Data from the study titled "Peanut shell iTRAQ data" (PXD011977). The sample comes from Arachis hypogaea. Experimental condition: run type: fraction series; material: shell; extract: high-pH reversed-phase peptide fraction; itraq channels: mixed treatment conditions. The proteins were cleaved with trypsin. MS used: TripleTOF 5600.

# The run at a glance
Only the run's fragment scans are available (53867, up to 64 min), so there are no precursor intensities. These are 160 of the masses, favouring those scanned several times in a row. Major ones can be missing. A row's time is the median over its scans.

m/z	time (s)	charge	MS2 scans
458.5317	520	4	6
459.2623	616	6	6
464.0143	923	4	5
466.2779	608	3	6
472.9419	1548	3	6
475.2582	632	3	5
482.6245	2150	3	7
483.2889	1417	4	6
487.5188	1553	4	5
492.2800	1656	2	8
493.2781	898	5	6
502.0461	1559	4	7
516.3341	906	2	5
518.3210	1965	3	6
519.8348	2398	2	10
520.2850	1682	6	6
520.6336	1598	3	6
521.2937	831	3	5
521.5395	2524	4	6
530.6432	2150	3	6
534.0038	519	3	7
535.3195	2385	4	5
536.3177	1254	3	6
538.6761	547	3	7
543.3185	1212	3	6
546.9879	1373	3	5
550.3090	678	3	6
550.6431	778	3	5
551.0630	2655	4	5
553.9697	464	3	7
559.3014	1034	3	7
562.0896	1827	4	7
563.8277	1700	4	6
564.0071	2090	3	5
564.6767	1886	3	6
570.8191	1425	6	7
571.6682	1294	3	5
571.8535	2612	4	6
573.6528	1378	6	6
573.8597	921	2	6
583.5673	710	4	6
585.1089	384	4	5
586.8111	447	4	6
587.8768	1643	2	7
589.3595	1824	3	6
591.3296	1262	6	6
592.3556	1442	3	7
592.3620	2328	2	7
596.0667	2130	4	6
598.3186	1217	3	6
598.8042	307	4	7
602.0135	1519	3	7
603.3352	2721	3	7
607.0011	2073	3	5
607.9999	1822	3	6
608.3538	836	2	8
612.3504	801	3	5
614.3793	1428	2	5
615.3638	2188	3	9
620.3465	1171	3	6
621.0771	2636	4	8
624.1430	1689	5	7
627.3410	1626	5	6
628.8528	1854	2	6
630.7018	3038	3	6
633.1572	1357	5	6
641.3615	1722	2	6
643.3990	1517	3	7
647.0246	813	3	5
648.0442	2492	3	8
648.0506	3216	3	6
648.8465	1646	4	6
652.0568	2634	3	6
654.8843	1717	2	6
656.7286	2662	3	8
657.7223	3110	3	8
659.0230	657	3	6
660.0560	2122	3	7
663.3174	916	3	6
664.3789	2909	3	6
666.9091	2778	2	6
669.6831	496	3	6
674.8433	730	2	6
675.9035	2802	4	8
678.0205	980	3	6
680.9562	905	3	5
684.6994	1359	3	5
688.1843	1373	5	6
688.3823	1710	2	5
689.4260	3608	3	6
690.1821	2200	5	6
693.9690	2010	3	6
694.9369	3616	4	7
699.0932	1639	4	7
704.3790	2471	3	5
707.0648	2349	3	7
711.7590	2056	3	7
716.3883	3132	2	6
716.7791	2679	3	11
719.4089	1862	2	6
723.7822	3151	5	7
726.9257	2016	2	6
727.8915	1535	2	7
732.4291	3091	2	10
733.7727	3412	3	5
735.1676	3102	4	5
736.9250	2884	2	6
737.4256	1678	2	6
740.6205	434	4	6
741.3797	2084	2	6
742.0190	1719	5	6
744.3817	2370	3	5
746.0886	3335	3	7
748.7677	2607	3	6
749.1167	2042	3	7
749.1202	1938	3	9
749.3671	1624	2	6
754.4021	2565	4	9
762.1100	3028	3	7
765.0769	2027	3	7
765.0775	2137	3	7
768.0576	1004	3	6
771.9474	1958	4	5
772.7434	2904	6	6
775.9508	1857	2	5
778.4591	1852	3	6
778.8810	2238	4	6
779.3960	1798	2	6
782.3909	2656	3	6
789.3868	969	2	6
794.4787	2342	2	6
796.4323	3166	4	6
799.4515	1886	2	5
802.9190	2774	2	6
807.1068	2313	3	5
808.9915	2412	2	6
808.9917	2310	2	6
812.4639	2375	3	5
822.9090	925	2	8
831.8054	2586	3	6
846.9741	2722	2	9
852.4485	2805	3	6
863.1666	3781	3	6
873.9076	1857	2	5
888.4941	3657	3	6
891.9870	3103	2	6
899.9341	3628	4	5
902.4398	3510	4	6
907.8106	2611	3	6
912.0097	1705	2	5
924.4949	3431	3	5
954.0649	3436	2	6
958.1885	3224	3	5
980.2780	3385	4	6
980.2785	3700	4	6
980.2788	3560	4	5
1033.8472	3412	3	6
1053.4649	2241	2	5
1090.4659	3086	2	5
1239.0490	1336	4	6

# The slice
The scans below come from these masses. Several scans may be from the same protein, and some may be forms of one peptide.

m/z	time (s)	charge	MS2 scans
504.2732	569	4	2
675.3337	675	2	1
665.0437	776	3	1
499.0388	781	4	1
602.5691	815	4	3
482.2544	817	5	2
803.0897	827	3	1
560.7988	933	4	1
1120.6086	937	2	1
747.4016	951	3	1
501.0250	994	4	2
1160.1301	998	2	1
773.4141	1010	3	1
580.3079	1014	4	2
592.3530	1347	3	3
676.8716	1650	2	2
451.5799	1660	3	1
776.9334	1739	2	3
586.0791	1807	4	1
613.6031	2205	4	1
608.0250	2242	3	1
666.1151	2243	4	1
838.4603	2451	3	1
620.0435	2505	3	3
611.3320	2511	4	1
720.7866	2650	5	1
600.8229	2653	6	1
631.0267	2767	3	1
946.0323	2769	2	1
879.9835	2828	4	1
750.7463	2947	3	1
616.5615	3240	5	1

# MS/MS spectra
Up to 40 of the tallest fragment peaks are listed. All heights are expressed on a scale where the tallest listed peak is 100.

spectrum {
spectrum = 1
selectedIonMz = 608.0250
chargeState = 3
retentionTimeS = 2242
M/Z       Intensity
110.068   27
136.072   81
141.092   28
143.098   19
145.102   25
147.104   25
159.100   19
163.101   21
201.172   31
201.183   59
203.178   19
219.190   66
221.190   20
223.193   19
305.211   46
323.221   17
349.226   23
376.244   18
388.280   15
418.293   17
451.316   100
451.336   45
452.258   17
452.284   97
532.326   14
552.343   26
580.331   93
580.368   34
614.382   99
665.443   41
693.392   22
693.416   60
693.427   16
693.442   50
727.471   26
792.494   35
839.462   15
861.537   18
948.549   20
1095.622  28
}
Matched peaks:
305.21: whole tag
451.32: y1
452.28: b1
552.34: a2
580.33: b2
614.38: y2
693.43: b3
727.47: y3
792.49: b4
948.55: b6-H2O
Putative peptide: (+304.21)-FQLVSSEIYK(+304.21)
Match confidence: 0.99
From: glutathione transferase (Ahy_B06g082149, A0A444YMV2)

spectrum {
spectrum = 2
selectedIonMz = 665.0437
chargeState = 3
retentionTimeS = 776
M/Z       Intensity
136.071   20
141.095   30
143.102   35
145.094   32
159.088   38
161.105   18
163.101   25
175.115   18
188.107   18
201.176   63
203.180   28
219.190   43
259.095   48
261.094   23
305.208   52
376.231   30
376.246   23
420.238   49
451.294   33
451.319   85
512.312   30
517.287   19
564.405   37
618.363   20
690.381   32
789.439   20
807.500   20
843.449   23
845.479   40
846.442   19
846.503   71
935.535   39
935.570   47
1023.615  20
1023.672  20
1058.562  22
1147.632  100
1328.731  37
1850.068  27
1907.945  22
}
Matched peaks: none made
Putative peptide: no peptide assigned

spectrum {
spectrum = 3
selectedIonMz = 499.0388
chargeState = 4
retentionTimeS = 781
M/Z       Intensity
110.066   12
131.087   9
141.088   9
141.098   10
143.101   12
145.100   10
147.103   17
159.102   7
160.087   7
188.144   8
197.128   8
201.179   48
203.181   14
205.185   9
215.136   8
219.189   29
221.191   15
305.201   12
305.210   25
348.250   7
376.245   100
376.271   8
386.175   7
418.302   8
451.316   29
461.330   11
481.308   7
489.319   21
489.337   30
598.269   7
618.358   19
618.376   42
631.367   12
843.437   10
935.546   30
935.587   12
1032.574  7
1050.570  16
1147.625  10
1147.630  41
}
Matched peaks:
305.21: whole tag
348.25: a1
376.25: b1
386.18: N(+0.98)NR internal
451.32: y1
461.33: a2
489.34: b2
618.38: b3
935.55: y5
1032.57: y6-H2O
1050.57: y6
1147.63: y7
Putative peptide: (+304.21)-ALEIDPN(+0.98)NRDVK(+304.21)
Match confidence: 0.70
Also possible: (+304.21)-ALEIDPNN(+0.98)RDVK(+304.21) - 0.15; (+304.21)-ALEIDPNNRDVK(+304.21) selected as M+1 - 0.10
From: peptidylprolyl isomerase (Ahy_A09g045817, A0A445BN90)

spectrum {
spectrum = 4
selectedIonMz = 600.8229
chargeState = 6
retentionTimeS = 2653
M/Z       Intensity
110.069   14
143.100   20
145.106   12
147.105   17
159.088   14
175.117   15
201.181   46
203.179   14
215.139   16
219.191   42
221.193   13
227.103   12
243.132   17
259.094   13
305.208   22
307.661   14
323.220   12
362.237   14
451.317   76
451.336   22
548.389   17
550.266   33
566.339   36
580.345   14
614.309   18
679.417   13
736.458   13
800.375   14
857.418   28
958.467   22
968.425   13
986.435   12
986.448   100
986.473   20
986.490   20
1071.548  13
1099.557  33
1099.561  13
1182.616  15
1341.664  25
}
Matched peaks:
110.07: H immonium
215.14: EL-CO internal
243.13: EL internal
307.66: b3²⁺
362.24: b1
451.32: y1
550.27: b8²⁺
566.34: y2
614.31: b3
679.42: y3
736.46: y4
800.38: b5
857.42: b6
968.43: b7-H2O
986.45: b7
1341.66: b10
Putative peptide: (+304.21)-GHDGEGELLEFK(+304.21)TDEEQVIEGLDK(+304.21)
Match confidence: 0.90
From: peptidylprolyl isomerase (Ahy_A09g045817, A0A445BN90)

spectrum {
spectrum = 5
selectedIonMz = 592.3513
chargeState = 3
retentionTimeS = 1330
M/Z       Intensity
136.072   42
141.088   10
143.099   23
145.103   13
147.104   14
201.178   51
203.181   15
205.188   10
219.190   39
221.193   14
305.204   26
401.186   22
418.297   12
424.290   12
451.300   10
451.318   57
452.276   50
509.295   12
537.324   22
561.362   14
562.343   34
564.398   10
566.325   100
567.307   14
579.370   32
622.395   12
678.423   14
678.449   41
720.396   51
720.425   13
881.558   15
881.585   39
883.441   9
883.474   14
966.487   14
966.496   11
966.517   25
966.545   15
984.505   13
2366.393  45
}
Matched peaks:
424.29: a1
451.32: y1
452.28: b1
561.36: y2-H2O
562.34: y2-NH3
566.33: b2
579.37: y2
678.45: y3
720.40: b4
883.47: b5
966.50: b6-H2O
984.51: b6
Putative peptide: (+304.21)-FNPGYTIVQK(+304.21)
Match confidence: 0.99
From: Homogentisate 1,2-dioxygenase (Ahy_B03g066231, A0A445A3H1)

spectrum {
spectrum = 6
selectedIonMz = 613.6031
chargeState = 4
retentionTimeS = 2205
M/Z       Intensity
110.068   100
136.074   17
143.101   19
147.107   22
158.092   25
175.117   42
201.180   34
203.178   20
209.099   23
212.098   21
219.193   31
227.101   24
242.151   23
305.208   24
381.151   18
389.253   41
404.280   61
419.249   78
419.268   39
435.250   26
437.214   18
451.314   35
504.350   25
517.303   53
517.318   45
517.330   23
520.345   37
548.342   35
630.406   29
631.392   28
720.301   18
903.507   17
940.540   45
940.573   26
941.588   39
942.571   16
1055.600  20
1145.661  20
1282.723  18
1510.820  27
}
Matched peaks: none made
Putative peptide: no reliable match

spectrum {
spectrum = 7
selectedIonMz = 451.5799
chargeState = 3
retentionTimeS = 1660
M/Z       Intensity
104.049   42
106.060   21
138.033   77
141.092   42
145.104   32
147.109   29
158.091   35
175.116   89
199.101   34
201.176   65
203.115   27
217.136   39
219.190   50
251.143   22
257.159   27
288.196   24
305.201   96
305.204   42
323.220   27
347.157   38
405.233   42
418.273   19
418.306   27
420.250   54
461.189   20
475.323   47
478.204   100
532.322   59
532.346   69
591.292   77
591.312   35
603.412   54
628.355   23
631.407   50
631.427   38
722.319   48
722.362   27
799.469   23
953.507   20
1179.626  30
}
Matched peaks:
158.09: y1-NH3
175.12: y1
461.19: y4-NH3
475.32: b2
478.20: y4
532.35: b3
591.29: y5
603.41: a4
631.41: b4
722.32: y6
Putative peptide: (+304.21)-IGGVMIMGDR
Match confidence: 0.99
From: Mg-protoporphyrin IX chelatase (Ahy_A03g011472, A0A445DQT9)

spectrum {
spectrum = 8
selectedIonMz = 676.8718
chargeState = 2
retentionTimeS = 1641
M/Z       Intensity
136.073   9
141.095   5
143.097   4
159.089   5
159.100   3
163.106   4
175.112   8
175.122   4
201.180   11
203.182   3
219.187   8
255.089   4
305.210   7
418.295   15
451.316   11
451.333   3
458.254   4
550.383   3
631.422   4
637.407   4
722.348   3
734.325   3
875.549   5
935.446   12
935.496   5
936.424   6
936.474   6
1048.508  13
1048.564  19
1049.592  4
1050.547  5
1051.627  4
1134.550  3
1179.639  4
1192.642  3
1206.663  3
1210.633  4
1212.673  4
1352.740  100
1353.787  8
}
Matched peaks:
175.12: y1
305.21: whole tag
418.30: b1
875.55: b6
935.45: y9
1352.74: parent
Putative peptide: (+304.21)-IGGVMIMGDR
Match confidence: 0.90
From: Mg-protoporphyrin IX chelatase (Ahy_A03g011472, A0A445DQT9)

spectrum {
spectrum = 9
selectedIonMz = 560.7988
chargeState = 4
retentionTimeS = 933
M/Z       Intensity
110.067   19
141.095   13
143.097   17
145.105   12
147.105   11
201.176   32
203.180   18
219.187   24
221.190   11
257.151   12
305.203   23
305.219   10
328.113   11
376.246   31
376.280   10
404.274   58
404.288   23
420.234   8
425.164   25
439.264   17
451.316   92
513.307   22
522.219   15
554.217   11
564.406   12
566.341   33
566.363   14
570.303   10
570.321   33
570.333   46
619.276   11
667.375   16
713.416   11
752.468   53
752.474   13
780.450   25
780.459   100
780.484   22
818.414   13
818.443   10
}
Matched peaks:
328.11: PDD internal
376.25: b1
425.16: PPDD internal
439.26: b6²⁺
451.32: y1
513.31: b2
522.22: PPPDD internal
566.34: y2
570.33: b3
667.38: b4
713.42: y3
752.47: a5
780.46: b5
Putative peptide: (+304.21)-AHGPLPPPPDDEFDK(+304.21)
Match confidence: 0.99
From: Monocopper oxidase-like protein (Ahy_B01g053834, A0A445ASR0)

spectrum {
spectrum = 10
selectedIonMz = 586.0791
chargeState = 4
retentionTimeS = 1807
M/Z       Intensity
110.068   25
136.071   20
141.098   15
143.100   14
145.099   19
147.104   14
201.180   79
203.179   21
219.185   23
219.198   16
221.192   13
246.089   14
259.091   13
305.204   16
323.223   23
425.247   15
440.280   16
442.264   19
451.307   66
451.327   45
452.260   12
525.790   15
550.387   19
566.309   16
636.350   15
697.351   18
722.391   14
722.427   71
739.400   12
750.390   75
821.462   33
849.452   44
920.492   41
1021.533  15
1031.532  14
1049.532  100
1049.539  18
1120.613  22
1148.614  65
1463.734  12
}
Matched peaks:
110.07: H immonium
442.26: b1
451.31: y1
550.39: y2
636.35: b3
697.35: b10²⁺
722.43: y4
750.39: b4
821.46: a5
849.45: b5
920.49: b6
1031.53: b7-H2O
1049.54: b7
1120.61: a8
1148.61: b8
Putative peptide: (+304.21)-HGHNVAEVMNLIGDVK(+304.21)
Match confidence: 0.99
From: ribose-phosphate diphosphokinase (Ahy_A02g009996, A0A445EIR7)

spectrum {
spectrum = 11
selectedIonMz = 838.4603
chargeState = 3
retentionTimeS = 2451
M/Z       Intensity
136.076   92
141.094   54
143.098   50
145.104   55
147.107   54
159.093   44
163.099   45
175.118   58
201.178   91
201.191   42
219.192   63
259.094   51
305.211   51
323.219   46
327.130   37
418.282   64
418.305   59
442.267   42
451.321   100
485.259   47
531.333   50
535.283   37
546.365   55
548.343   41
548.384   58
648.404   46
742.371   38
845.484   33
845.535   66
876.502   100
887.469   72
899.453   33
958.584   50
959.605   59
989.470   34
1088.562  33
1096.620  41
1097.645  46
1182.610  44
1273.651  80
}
Matched peaks:
305.21: whole tag
451.32: y1
1088.56: b7
1273.65: b9
Putative peptide: (+304.21)-TELPMPDNALFC(+57.02)GALQK(+304.21)
Match confidence: 0.60
From: a variant or close relative of Monocopper oxidase-like protein (Ahy_B01g053834, A0A445ASR0), if the peptide is right

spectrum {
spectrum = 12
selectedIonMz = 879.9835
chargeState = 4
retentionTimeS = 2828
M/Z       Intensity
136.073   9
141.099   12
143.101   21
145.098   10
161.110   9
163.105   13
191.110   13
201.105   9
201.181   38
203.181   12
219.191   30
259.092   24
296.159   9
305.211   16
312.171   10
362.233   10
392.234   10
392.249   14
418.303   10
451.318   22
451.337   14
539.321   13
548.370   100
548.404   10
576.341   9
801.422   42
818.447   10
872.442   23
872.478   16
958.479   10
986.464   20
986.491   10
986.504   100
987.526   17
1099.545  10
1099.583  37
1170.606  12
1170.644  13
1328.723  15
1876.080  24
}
Matched peaks:
136.07: Y immonium
392.25: b1
451.32: y1
539.32: b2
548.37: y2
801.42: b4
872.44: b5
986.49: b6
1099.58: b7
1170.61: b8
1876.08: y10
Putative peptide: (+304.21)-SFFDANLALTEQPPK(+304.21)FEFYDPK(+304.21)
Match confidence: 0.90
From: Glucose-1-phosphate adenylyltransferase (Ahy_A07g034486, A0A445CBZ6)

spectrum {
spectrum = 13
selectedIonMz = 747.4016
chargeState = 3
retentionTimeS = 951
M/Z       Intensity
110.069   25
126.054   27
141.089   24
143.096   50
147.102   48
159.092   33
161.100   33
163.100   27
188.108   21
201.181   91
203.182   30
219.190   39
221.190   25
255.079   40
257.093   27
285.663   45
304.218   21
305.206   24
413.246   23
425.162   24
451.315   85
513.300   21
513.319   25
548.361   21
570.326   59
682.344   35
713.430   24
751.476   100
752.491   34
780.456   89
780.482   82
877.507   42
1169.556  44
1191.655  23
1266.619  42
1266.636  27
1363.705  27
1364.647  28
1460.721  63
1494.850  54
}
Same neutral mass as scan 9, in a different charge state and at about the same time. Shared peaks include that scan's b2, b3, b5 and y1.
Matched peaks:
110.07: H immonium
285.66: b3²⁺
425.16: PPDD internal
451.32: y1
513.30: b2
570.33: b3
682.34: y9²⁺
780.46: b5
877.51: b6
1169.56: y7
1266.62: y8
1460.72: y10
Putative peptide: (+304.21)-AHGPLPPPPDDEFDK(+304.21)
Match confidence: 0.99
From: Monocopper oxidase-like protein (Ahy_B01g053834, A0A445ASR0)

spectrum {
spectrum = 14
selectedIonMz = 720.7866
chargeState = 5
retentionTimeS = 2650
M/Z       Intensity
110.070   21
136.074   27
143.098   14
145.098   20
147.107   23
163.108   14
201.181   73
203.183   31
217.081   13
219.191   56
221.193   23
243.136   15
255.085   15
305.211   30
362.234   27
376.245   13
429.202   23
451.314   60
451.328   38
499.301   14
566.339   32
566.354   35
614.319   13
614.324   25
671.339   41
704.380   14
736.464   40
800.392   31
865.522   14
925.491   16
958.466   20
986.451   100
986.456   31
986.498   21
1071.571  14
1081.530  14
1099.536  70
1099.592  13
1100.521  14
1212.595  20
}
Same neutral mass as scan 4, at another charge and at about the same time. The peaks in common include that scan's b1, b3, b5, b7, y1, y2 and y4.
Matched peaks:
110.07: H immonium
217.08: TD internal
305.21: whole tag
362.23: b1
429.20: b6²⁺
451.31: y1
499.30: b2
566.34: y2
614.32: b3
671.34: b4
736.46: y4
800.39: b5
986.45: b7
1081.53: b8-H2O
1099.54: b8
1212.60: b9
Putative peptide: (+304.21)-GHDGEGELLEFK(+304.21)TDEEQVIEGLDK(+304.21)
Match confidence: 0.99
From: peptidylprolyl isomerase (Ahy_A09g045817, A0A445BN90)

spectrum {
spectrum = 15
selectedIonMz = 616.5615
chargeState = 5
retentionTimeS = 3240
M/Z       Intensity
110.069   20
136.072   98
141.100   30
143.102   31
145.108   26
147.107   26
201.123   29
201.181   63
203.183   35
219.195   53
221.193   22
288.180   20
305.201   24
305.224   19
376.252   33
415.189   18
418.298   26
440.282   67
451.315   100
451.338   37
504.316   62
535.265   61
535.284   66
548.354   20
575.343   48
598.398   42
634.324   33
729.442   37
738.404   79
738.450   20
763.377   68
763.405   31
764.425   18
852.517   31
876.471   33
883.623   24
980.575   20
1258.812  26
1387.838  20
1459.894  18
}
Matched peaks:
376.25: b1
451.32: y1
504.32: b2
575.34: b3
738.40: b4
883.62: y2
1258.81: y5
1387.84: y6
Putative peptide: (+304.21)-AQAYIQLADLDLAEFDIK(+304.21)K(+304.21) selected as M+1
Match confidence: 0.80
Also possible: (+304.21)-AQAYIQ(+0.98)LADLDLAEFDIK(+304.21)K(+304.21) - 0.05
Deamidation and a 13C precursor both add about 1 Da.
From: peptidylprolyl isomerase (Ahy_A09g045817, A0A445BN90)

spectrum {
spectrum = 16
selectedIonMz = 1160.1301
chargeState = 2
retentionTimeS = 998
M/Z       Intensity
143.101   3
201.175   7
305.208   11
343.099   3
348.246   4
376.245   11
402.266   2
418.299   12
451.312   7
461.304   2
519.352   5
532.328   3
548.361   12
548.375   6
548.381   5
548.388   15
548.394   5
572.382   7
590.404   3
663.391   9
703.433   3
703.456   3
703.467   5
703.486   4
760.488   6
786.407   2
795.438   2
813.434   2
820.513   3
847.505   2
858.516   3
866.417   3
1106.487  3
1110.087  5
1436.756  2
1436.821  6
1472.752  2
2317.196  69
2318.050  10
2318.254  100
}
Matched peaks:
418.30: b1
451.31: y1
519.35: b2
572.38: b3-H2O
703.47: b4
760.49: b5
795.44: y5
847.51: b6
1436.76: b11
Putative peptide: (+304.21)-ITALGSTETEESEGGTK(+304.21) selected as M+1
Match confidence: 0.90
From: Protein HHL1 (Ahy_A10g050525, A0A445B9J3)

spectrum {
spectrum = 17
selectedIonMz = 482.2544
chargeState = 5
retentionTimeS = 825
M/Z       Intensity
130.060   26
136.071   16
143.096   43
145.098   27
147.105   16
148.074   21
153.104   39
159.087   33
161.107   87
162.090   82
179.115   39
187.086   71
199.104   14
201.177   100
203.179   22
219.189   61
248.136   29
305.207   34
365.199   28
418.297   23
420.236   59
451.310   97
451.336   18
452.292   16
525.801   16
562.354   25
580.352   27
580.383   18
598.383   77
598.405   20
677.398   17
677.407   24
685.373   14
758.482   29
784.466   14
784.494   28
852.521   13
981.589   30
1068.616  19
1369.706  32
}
Matched peaks:
305.21: whole tag
420.24: b1
451.31: y1
525.80: b4-H2O²⁺
562.35: y2-H2O
580.35: y2
677.41: y3
685.37: b6²⁺
852.52: b2
981.59: b3
1068.62: b4
1369.71: b6
Putative peptide: (+304.21)-DK(+304.21)ESWDMETPEK(+304.21)
Match confidence: 0.99
From: peptidylprolyl isomerase (Ahy_A09g045817, A0A445BN90)

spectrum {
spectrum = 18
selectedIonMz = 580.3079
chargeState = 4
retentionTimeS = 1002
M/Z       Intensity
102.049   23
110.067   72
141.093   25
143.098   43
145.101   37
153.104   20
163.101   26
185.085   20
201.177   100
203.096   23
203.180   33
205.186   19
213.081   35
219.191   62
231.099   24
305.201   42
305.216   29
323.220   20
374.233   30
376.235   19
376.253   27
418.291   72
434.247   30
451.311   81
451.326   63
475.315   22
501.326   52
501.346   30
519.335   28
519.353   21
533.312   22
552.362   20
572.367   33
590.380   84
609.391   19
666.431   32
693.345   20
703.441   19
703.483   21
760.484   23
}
Matched peaks:
305.20: y3²⁺
418.29: b1
451.31: y1
501.33: b2-H2O
519.35: b2
552.36: y2
572.37: b3-H2O
590.38: b3
609.39: y3
760.48: b5
Putative peptide: (+304.21)-ITALGSTETEESEGGTK(+304.21)
Match confidence: 0.90
From: Protein HHL1 (Ahy_A10g050525, A0A445B9J3)

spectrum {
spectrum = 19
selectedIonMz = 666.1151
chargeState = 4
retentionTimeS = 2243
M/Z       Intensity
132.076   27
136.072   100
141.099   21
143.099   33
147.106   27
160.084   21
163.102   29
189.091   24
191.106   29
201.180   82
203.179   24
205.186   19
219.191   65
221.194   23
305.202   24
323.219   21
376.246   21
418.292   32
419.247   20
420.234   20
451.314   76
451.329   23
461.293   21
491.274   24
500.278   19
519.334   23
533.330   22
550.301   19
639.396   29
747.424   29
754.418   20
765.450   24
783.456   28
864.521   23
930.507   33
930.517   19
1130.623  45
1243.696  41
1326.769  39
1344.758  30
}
Matched peaks:
136.07: Y immonium
376.25: b1
451.31: y1
500.28: b6-H2O²⁺
639.40: y3
754.42: y4
930.51: b5
1130.62: b7
1243.70: b8
1326.77: b9-H2O
1344.76: b9
Putative peptide: (+304.21)-AWRPN(+0.98)SLITLSAEYDSTK(+304.21)
Match confidence: 0.85
From: Mitochondrial outer membrane protein porin (Ahy_A01g001510, A0A445ENH5)

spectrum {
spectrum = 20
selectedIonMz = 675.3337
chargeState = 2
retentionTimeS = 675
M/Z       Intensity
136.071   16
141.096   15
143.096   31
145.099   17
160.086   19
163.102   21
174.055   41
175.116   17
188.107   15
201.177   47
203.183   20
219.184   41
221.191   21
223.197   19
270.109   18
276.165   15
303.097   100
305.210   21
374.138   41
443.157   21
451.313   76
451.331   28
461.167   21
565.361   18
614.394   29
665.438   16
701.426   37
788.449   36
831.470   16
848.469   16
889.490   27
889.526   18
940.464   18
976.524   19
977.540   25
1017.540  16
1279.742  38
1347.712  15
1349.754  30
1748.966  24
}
Matched peaks:
174.06: b1
303.10: b2
305.21: whole tag
374.14: b3
443.16: b4-H2O
451.31: y1
461.17: b4
701.43: y3
788.45: y4
889.49: y5
976.52: y6
Putative peptide: (+42.01)-MEASTSSYK(+304.21)
Match confidence: 0.99
From: Maf-like protein (Ahy_A03g010149, A0A445DLB3)

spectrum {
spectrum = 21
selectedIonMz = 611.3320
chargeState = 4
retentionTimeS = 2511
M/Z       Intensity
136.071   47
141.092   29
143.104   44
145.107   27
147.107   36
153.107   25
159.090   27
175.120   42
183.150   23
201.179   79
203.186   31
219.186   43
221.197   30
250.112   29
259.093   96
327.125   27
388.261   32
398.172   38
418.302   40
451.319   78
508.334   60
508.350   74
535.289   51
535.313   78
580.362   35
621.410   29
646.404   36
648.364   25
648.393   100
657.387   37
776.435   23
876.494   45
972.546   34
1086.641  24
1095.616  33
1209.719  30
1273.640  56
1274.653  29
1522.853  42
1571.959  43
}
Matched peaks:
398.17: PDNA internal
451.32: y1
508.33: y2
535.31: b2
648.39: b3
876.49: b5
1273.64: b9
1274.65: b9 isotope
Putative peptide: (+304.21)-TELPMPDNALFC(+57.02)GALGK(+304.21)
Match confidence: 0.90
From: Monocopper oxidase-like protein (Ahy_B01g053834, A0A445ASR0)

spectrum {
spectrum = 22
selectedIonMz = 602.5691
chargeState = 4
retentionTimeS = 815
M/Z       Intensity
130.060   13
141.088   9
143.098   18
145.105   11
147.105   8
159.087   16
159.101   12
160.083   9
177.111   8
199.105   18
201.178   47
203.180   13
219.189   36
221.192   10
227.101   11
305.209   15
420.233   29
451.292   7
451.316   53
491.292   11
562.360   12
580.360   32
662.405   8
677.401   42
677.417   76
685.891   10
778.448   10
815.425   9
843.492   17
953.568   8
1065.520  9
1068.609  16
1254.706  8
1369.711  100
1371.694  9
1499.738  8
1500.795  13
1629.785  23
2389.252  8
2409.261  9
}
The same neutral mass as scan 17, in a different charge state and at about the same time. The peaks in common include scan 17's b1, b4, b6, y1, y2 and y3.
Matched peaks:
199.11: TP internal
227.10: PE internal
305.21: whole tag
420.23: b1
451.32: y1
491.29: b3²⁺
562.36: y2-H2O
580.36: y2
677.42: y3
778.45: y4
1068.61: b4
1254.71: b5
1369.71: b6
1629.79: b8
Putative peptide: (+304.21)-DK(+304.21)ESWDMETPEK(+304.21)
Match confidence: 0.99
From: peptidylprolyl isomerase (Ahy_A09g045817, A0A445BN90)

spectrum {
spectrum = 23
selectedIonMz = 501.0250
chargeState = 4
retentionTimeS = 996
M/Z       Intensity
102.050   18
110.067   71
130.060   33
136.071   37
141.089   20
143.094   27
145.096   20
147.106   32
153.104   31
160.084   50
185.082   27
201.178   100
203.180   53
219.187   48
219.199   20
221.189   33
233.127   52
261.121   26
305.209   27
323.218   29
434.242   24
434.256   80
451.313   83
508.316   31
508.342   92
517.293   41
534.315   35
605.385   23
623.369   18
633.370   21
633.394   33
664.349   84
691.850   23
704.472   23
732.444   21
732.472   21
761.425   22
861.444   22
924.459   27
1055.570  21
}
Matched peaks:
434.26: b1
508.34: y2
517.29: b2-H2O
623.37: y3
664.35: b3
924.46: b5
Putative peptide: (+304.21)-ETEPYLGGNIDGK(+304.21)
Match confidence: 0.99
From: Protein SSUH2 homolog (Ahy_B04g072524, A0A444ZN52)

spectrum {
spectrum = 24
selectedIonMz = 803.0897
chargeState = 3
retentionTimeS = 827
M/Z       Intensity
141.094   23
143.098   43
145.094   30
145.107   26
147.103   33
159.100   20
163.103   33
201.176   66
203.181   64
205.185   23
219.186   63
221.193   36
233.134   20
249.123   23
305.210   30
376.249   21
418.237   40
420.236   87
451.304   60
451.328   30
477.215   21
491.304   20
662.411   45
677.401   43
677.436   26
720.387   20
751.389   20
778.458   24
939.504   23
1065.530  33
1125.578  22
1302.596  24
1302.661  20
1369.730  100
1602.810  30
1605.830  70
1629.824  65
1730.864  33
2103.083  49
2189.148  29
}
Same neutral mass as scan 22, at another charge and at about the same time. Shared peaks include that scan's b1, b3²⁺, b6, y1, y3 and y4.
Matched peaks:
420.24: b1
451.33: y1
491.30: b3²⁺
677.40: y3
778.46: y4
1369.73: b6
1629.82: b8
1730.86: b9
Putative peptide: (+304.21)-DK(+304.21)ESWDMETPEK(+304.21)
Match confidence: 0.90
From: peptidylprolyl isomerase (Ahy_A09g045817, A0A445BN90)

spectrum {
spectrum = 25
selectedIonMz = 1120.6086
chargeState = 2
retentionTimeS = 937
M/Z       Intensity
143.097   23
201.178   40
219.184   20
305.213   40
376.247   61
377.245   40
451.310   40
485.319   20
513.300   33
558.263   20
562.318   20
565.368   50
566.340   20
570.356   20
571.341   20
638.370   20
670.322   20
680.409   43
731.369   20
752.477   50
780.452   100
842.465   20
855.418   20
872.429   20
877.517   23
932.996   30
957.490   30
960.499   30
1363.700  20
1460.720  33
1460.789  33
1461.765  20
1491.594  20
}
The same neutral mass as scan 13, at another charge and at about the same time. Shared peaks include scan 13's b2, b5, b6, y1 and y10.
Matched peaks:
305.21: whole tag
376.25: b1
451.31: y1
485.32: a2
513.30: b2
566.34: y2
780.45: b5
842.47: y4
855.42: y13-H2O²⁺
877.52: b6
957.49: y5
1460.72: y10
Putative peptide: (+304.21)-AHGPLPPPPDDEFDK(+304.21)
Match confidence: 0.99
From: Monocopper oxidase-like protein (Ahy_B01g053834, A0A445ASR0)

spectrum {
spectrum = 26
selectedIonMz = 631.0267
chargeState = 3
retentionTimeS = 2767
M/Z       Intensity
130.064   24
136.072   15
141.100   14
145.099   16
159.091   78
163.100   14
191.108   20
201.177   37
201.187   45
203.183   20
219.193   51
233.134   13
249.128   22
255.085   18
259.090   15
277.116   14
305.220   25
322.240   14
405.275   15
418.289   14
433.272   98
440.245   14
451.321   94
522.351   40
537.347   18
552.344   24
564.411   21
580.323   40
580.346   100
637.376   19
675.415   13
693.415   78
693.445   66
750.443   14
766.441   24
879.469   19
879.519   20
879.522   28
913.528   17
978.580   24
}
Matched peaks:
159.09: W immonium
405.28: a1
433.27: b1
451.32: y1
522.35: y2
552.34: a2
580.35: b2
637.38: y3
675.42: b3-H2O
693.42: b3
879.52: b4
978.58: b5
Putative peptide: (+304.21)-QFIWVFEDAK(+304.21)
Match confidence: 0.99
From: Glucose-1-phosphate adenylyltransferase (Ahy_A07g034486, A0A445CBZ6)

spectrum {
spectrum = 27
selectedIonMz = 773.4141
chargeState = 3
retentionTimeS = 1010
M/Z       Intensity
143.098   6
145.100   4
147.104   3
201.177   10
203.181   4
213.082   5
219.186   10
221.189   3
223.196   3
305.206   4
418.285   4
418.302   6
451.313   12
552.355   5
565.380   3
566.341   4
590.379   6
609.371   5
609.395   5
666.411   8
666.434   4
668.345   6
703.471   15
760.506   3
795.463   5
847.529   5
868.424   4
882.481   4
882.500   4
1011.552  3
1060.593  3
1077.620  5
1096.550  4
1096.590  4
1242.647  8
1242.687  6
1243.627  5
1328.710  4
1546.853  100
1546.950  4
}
Same neutral mass as scan 18, in a different charge state and at about the same time. Recurring here: that scan's b3, y1, y2 and y3.
Matched peaks:
418.30: b1
451.31: y1
552.36: y2
590.38: b3
609.40: y3
666.41: y4
703.47: b4
760.51: b5
795.46: y5
847.53: b6
882.48: y6
1011.55: y7
1077.62: b8
Putative peptide: (+304.21)-ITALGSTETEESEGGTK(+304.21)
Match confidence: 0.99
From: Protein HHL1 (Ahy_A10g050525, A0A445B9J3)

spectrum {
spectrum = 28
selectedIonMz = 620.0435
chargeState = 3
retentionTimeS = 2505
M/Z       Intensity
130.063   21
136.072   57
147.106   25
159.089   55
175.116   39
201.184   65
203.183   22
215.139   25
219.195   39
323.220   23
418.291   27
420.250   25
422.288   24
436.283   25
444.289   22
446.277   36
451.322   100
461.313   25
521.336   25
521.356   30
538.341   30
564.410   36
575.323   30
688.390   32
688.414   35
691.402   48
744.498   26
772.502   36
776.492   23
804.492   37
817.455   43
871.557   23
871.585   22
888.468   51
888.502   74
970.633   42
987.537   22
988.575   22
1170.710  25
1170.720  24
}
Matched peaks:
175.12: y1
436.28: b5²⁺
446.28: y4
461.31: b1
521.34: b7²⁺
575.32: y5
688.39: y6
744.50: a4
772.50: b4
817.46: y7
871.56: b5
888.47: y8
970.63: b6
987.54: y9
1170.71: b8
Putative peptide: (+304.21)-RIPTVVAEIETAVR
Match confidence: 0.99
From: GDSL esterase/lipase (Ahy_A06g027294, A0A445CN60)

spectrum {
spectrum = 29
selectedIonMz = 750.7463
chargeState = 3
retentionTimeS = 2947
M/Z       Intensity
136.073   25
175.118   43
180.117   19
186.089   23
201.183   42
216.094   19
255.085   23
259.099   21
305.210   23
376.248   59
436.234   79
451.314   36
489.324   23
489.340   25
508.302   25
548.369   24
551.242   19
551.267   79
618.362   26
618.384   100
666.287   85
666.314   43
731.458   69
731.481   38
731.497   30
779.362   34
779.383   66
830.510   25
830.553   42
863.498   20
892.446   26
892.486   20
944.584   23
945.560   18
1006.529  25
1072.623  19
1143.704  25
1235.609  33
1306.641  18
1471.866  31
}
Matched peaks:
175.12: y1
186.09: NA internal
376.25: b1
436.23: y4
489.34: b2
551.27: y5
618.38: b3
666.29: y6
731.46: b4
779.36: y7
892.45: y8
944.58: b6
1072.62: b8
1235.61: y12
1306.64: y13
1471.87: b12
Putative peptide: (+304.21)-ALELVNAGATNLIN(+0.98)DGGFR
Match confidence: 0.99
From: GDSL esterase/lipase (Ahy_A06g027294, A0A445CN60)

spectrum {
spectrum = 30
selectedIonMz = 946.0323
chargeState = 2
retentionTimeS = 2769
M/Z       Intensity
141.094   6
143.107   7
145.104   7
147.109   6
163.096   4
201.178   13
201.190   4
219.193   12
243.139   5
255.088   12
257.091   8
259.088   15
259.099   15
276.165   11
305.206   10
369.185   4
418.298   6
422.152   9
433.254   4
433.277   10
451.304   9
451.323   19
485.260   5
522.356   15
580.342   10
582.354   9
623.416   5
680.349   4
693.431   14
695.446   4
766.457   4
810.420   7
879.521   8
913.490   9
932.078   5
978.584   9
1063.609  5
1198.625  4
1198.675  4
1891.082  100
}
Same neutral mass as scan 26, in a different charge state and at about the same time. Recurring here: scan 26's b1, b2, b3, b4, b5, y1 and y2.
Matched peaks:
433.28: b1
451.32: y1
522.36: y2
580.34: b2
693.43: b3
879.52: b4
913.49: y5
978.58: b5
1198.63: y7
1891.08: parent
Putative peptide: (+304.21)-QFIWVFEDAK(+304.21)
Match confidence: 0.99
From: Glucose-1-phosphate adenylyltransferase (Ahy_A07g034486, A0A445CBZ6)

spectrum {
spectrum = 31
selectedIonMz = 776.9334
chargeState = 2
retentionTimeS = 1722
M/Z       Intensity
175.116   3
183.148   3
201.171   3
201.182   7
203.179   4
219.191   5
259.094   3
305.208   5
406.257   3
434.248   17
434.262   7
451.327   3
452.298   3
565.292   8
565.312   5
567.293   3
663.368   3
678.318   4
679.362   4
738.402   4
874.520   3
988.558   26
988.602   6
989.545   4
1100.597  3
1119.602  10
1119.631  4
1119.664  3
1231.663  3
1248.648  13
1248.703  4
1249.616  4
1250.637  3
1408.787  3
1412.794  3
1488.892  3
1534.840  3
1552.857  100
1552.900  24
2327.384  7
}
Matched peaks:
175.12: y1
406.26: a1
434.26: b1
565.29: b2
565.31: y5
679.36: y7
988.56: b7
1119.60: y11
1231.66: b10
1552.86: parent
Putative peptide: (+304.21)-EMPIVGGSGVFR
Match confidence: 0.99
From: Dirigent protein (Ahy_A04g020404, A0A445DHM9)

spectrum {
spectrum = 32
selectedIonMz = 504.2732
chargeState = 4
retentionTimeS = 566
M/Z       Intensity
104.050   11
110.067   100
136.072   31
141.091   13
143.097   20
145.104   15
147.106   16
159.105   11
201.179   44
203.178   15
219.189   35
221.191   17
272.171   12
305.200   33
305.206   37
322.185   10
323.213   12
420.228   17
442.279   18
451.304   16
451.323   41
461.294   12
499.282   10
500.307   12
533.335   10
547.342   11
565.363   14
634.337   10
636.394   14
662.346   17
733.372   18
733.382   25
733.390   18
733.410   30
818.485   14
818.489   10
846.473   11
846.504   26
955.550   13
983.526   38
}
Matched peaks:
322.19: AIH internal
442.28: b1
451.32: y1
565.36: y2
636.39: y3
662.35: b3
733.39: b4
846.47: b5
983.53: b6
Putative peptide: (+304.21)-HGYAIHMYTANK(+304.21)
Match confidence: 0.99
From: Homogentisate 1,2-dioxygenase (Ahy_B03g066231, A0A445A3H1)

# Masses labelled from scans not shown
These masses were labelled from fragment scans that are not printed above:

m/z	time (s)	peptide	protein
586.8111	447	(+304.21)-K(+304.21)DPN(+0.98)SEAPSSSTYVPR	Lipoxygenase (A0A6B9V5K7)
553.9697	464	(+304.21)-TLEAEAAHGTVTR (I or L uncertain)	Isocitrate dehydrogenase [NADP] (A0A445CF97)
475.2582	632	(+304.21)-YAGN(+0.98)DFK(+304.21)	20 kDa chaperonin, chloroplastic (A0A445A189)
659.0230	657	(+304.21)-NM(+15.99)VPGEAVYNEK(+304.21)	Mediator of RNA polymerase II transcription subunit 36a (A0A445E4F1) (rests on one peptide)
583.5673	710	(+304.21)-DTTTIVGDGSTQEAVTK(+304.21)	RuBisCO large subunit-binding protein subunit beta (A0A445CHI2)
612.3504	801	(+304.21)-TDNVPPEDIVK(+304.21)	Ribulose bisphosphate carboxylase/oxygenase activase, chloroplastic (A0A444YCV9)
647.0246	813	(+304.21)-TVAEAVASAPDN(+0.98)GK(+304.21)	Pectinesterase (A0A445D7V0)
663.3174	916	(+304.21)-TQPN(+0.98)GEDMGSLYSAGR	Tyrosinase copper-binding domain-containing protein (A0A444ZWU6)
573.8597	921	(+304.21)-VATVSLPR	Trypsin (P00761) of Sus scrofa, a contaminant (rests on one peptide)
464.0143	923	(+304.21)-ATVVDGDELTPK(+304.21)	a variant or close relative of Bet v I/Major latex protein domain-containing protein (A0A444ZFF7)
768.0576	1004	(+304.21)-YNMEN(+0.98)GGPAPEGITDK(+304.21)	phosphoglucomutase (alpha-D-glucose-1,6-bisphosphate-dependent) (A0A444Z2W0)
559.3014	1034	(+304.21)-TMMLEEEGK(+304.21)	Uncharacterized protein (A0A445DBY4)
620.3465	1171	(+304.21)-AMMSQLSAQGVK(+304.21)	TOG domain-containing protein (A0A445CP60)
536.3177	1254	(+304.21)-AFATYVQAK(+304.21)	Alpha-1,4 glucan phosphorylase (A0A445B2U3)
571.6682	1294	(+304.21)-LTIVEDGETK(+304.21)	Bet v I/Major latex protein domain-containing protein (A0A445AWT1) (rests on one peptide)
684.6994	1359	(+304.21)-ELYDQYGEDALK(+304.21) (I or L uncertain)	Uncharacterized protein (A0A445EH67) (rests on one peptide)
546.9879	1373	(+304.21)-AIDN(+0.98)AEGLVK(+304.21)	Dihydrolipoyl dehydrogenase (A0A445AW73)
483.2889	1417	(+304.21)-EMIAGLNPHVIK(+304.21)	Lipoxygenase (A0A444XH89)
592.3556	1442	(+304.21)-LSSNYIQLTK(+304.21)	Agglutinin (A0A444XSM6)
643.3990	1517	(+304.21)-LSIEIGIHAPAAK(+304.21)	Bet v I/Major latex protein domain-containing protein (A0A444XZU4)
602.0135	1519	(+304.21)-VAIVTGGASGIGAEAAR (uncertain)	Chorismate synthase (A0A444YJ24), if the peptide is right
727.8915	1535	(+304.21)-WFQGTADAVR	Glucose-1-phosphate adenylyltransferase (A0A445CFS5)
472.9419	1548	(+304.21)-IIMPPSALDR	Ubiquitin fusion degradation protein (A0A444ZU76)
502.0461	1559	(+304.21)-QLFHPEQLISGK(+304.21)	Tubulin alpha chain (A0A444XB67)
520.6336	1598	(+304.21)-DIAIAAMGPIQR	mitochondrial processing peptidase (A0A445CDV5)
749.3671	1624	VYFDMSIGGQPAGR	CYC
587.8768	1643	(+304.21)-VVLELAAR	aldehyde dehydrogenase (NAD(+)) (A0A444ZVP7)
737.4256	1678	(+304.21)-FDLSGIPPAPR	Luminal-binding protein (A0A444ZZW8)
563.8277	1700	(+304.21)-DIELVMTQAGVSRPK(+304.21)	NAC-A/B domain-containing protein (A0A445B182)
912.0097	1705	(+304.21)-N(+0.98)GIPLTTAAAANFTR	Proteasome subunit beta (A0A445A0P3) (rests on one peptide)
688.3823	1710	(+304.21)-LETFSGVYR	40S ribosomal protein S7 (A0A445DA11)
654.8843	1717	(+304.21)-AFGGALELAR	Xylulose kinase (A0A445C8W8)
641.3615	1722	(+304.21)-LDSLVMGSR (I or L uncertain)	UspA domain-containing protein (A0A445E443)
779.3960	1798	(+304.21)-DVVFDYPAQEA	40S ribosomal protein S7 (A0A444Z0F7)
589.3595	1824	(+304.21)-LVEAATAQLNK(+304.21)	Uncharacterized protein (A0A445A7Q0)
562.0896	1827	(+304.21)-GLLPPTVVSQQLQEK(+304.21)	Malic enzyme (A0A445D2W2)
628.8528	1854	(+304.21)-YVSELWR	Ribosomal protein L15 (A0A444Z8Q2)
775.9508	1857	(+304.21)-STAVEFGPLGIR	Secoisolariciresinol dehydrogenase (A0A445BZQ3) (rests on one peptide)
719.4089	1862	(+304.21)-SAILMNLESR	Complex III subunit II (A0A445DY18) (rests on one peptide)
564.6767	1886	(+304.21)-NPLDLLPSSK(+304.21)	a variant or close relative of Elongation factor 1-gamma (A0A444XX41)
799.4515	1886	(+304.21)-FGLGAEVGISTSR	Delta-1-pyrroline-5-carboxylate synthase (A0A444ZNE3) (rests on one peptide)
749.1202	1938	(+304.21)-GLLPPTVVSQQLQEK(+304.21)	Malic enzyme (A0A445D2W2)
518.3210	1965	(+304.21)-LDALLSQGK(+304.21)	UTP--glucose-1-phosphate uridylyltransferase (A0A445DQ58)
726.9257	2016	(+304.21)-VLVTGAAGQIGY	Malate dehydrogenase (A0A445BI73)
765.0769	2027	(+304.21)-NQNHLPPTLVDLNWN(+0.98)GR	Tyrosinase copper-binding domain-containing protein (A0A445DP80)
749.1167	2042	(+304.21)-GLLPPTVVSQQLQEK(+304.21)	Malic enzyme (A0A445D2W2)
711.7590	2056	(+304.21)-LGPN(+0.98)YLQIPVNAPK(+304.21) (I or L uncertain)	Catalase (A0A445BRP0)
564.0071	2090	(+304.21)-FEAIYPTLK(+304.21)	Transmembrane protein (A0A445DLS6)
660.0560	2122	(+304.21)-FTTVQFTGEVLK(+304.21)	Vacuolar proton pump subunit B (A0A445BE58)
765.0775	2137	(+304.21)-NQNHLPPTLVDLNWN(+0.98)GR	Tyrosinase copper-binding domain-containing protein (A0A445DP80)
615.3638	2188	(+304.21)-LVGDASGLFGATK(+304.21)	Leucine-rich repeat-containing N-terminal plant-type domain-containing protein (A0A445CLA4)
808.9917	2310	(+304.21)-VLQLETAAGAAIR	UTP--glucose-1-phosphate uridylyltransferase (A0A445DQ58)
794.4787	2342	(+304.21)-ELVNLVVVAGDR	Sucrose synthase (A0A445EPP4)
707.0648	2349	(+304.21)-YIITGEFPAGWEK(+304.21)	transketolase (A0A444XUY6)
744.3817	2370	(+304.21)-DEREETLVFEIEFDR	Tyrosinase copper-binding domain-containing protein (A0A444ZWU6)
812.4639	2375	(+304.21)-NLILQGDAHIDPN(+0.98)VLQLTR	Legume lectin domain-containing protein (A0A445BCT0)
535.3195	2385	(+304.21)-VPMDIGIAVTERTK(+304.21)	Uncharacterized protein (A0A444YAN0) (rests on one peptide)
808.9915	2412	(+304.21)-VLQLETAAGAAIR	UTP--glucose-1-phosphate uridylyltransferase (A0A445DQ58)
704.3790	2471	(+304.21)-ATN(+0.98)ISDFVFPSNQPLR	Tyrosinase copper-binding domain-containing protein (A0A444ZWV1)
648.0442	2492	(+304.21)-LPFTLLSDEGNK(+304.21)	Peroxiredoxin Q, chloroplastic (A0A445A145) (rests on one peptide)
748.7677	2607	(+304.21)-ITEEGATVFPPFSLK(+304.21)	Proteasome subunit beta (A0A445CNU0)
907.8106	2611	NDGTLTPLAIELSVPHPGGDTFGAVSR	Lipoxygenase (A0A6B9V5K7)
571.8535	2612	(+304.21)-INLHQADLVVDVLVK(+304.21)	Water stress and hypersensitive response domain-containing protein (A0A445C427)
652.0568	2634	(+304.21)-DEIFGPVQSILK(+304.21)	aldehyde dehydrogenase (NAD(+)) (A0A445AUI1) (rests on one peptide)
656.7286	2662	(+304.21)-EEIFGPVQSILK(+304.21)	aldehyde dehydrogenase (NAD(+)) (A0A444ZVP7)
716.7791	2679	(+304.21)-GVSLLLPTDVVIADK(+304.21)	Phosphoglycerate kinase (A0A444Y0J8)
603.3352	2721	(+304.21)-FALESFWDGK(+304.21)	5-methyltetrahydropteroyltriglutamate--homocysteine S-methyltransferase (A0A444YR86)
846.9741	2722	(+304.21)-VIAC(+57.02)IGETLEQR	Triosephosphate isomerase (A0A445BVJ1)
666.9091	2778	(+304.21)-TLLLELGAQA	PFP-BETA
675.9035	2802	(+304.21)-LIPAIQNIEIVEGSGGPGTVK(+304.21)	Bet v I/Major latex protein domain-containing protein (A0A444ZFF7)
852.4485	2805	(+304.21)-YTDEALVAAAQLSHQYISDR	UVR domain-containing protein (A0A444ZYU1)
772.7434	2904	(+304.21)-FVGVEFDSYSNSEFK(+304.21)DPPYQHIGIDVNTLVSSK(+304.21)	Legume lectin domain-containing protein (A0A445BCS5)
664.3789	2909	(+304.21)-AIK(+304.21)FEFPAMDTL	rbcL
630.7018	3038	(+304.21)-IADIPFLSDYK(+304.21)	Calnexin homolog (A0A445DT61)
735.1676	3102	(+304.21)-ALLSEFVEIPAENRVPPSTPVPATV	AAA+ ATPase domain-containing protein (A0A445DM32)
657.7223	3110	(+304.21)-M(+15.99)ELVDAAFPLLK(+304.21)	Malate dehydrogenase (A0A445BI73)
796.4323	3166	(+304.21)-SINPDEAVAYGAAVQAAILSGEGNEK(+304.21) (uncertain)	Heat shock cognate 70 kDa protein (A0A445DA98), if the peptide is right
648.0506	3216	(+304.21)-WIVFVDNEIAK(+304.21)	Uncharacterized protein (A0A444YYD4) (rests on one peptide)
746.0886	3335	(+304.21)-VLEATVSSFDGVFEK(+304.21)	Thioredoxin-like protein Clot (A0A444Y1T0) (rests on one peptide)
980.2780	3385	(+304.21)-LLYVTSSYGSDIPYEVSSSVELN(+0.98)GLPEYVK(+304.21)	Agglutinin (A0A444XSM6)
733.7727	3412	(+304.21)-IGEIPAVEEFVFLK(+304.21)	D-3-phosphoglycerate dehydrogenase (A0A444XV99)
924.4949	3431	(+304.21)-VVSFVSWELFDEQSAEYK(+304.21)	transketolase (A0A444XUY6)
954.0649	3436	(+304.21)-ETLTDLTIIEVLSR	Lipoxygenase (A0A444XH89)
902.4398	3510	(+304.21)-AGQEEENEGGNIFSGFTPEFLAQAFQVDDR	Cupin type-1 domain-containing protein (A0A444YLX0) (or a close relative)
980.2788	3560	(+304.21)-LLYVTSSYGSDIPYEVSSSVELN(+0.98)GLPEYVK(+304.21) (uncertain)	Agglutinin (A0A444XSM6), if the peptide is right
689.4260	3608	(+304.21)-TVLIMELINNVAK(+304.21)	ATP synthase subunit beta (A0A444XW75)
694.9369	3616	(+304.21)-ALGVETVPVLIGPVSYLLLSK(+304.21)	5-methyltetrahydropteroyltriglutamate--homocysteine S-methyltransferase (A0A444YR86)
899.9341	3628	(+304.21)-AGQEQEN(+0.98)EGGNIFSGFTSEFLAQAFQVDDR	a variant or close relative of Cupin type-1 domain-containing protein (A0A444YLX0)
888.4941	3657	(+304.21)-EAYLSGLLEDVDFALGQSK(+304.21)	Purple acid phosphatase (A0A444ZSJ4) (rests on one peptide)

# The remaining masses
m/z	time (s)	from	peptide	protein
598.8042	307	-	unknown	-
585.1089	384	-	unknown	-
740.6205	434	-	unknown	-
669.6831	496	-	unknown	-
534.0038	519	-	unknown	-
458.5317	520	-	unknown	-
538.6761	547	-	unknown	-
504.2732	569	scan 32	(+304.21)-HGYAIHMYTANK(+304.21)	Homogentisate 1,2-dioxygenase (A0A445A3H1)
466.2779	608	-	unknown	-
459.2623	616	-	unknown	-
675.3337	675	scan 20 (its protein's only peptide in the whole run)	(+42.01)-MEASTSSYK(+304.21)	Maf-like protein (A0A445DLB3) (rests on one peptide)
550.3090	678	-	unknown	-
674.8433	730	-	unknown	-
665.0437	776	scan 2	unknown	-
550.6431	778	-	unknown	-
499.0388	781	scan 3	(+304.21)-ALEIDPN(+0.98)NRDVK(+304.21) (modification uncertain)	peptidylprolyl isomerase (A0A445BN90)
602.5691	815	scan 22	(+304.21)-DK(+304.21)ESWDMETPEK(+304.21)	peptidylprolyl isomerase (A0A445BN90)
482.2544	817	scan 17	(+304.21)-DK(+304.21)ESWDMETPEK(+304.21)	peptidylprolyl isomerase (A0A445BN90)
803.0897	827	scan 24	(+304.21)-DK(+304.21)ESWDMETPEK(+304.21)	peptidylprolyl isomerase (A0A445BN90)
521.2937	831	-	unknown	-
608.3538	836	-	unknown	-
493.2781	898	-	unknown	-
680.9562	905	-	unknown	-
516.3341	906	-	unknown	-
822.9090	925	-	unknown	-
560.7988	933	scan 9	(+304.21)-AHGPLPPPPDDEFDK(+304.21)	Monocopper oxidase-like protein (A0A445ASR0)
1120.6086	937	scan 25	(+304.21)-AHGPLPPPPDDEFDK(+304.21)	Monocopper oxidase-like protein (A0A445ASR0)
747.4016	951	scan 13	(+304.21)-AHGPLPPPPDDEFDK(+304.21)	Monocopper oxidase-like protein (A0A445ASR0)
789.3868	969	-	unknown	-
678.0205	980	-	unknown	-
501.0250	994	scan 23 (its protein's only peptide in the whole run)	(+304.21)-ETEPYLGGNIDGK(+304.21)	Protein SSUH2 homolog (A0A444ZN52) (rests on one peptide)
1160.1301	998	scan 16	(+304.21)-ITALGSTETEESEGGTK(+304.21) selected as M+1	Protein HHL1 (A0A445B9J3)
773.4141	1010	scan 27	(+304.21)-ITALGSTETEESEGGTK(+304.21)	Protein HHL1 (A0A445B9J3)
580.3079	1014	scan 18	(+304.21)-ITALGSTETEESEGGTK(+304.21)	Protein HHL1 (A0A445B9J3)
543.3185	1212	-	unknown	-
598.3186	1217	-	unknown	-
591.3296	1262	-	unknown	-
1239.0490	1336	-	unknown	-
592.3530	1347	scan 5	(+304.21)-FNPGYTIVQK(+304.21)	Homogentisate 1,2-dioxygenase (A0A445A3H1)
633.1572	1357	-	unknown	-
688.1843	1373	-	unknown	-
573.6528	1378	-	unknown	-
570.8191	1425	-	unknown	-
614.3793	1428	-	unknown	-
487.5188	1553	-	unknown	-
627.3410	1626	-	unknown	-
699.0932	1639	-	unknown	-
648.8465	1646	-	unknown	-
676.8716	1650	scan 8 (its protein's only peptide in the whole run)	(+304.21)-IGGVMIMGDR	Mg-protoporphyrin IX chelatase (A0A445DQT9) (rests on one peptide)
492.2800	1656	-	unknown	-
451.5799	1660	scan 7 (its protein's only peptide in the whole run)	(+304.21)-IGGVMIMGDR	Mg-protoporphyrin IX chelatase (A0A445DQT9) (rests on one peptide)
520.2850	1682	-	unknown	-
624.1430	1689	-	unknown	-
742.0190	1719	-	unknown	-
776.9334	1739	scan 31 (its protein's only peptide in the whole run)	(+304.21)-EMPIVGGSGVFR	Dirigent protein (A0A445DHM9) (rests on one peptide)
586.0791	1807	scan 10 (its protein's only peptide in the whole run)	(+304.21)-HGHNVAEVMNLIGDVK(+304.21)	ribose-phosphate diphosphokinase (A0A445EIR7) (rests on one peptide)
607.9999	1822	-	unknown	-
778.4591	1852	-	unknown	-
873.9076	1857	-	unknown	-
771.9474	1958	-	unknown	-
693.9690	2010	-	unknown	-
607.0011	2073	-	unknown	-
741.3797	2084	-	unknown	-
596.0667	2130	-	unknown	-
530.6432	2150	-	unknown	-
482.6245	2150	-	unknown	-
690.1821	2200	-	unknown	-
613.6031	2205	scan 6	unknown	-
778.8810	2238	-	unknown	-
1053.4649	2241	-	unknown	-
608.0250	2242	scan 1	(+304.21)-FQLVSSEIYK(+304.21)	glutathione transferase (A0A444YMV2)
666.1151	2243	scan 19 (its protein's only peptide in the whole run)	(+304.21)-AWRPN(+0.98)SLITLSAEYDSTK(+304.21)	Mitochondrial outer membrane protein porin (A0A445ENH5) (rests on one peptide)
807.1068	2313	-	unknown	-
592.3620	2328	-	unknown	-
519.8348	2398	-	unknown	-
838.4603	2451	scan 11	(+304.21)-TELPMPDNALFC(+57.02)GALQK(+304.21) (uncertain)	a variant or close relative of Monocopper oxidase-like protein (A0A445ASR0), if the peptide is right
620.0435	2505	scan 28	(+304.21)-RIPTVVAEIETAVR	GDSL esterase/lipase (A0A445CN60)
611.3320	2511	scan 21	(+304.21)-TELPMPDNALFC(+57.02)GALGK(+304.21)	Monocopper oxidase-like protein (A0A445ASR0)
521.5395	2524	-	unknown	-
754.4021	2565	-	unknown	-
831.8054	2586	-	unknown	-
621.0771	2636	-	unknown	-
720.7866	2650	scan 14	(+304.21)-GHDGEGELLEFK(+304.21)TDEEQVIEGLDK(+304.21)	peptidylprolyl isomerase (A0A445BN90)
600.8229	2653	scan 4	(+304.21)-GHDGEGELLEFK(+304.21)TDEEQVIEGLDK(+304.21)	peptidylprolyl isomerase (A0A445BN90)
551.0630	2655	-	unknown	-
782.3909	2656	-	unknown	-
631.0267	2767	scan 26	(+304.21)-QFIWVFEDAK(+304.21)	Glucose-1-phosphate adenylyltransferase (A0A445CBZ6)
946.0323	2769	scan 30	(+304.21)-QFIWVFEDAK(+304.21)	Glucose-1-phosphate adenylyltransferase (A0A445CBZ6)
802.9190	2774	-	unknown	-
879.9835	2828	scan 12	(+304.21)-SFFDANLALTEQPPK(+304.21)FEFYDPK(+304.21)	Glucose-1-phosphate adenylyltransferase (A0A445CBZ6)
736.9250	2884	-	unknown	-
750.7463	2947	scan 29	(+304.21)-ALELVNAGATNLIN(+0.98)DGGFR	GDSL esterase/lipase (A0A445CN60)
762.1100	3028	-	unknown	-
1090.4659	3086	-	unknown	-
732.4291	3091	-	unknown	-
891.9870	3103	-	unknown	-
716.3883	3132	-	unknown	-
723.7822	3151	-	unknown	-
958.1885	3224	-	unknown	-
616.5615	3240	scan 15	(+304.21)-AQAYIQLADLDLAEFDIK(+304.21)K(+304.21) selected as M+1 (uncertain)	peptidylprolyl isomerase (A0A445BN90)
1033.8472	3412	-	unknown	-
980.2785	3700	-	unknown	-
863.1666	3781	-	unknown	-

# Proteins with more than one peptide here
- Scans 3, 4, 14, 15, 17, 22 and 24: 4 peptides of peptidylprolyl isomerase (Ahy_A09g045817, A0A445BN90). These scans cover residues 318-341, 392-403 and 497-527 of its 575 residues.
- Scans 5 and 32: 2 peptides of Homogentisate 1,2-dioxygenase (Ahy_B03g066231, A0A445A3H1). These scans cover residues 134-145 and 270-279 of its 479 residues.
- Scans 9, 13, 21 and 25: 2 peptides of Monocopper oxidase-like protein (Ahy_B01g053834, A0A445ASR0). These scans cover residues 323-337 and 544-560 of its 595 residues. Scan 11 may belong here too.
- Scans 12, 26 and 30: 2 peptides of Glucose-1-phosphate adenylyltransferase (Ahy_A07g034486, A0A445CBZ6). These scans cover residues 193-202 and 355-376 of its 519 residues.
- Scans 28 and 29: 2 peptides of GDSL esterase/lipase (Ahy_A06g027294, A0A445CN60). These scans cover residues 151-169 and 198-211 of its 376 residues.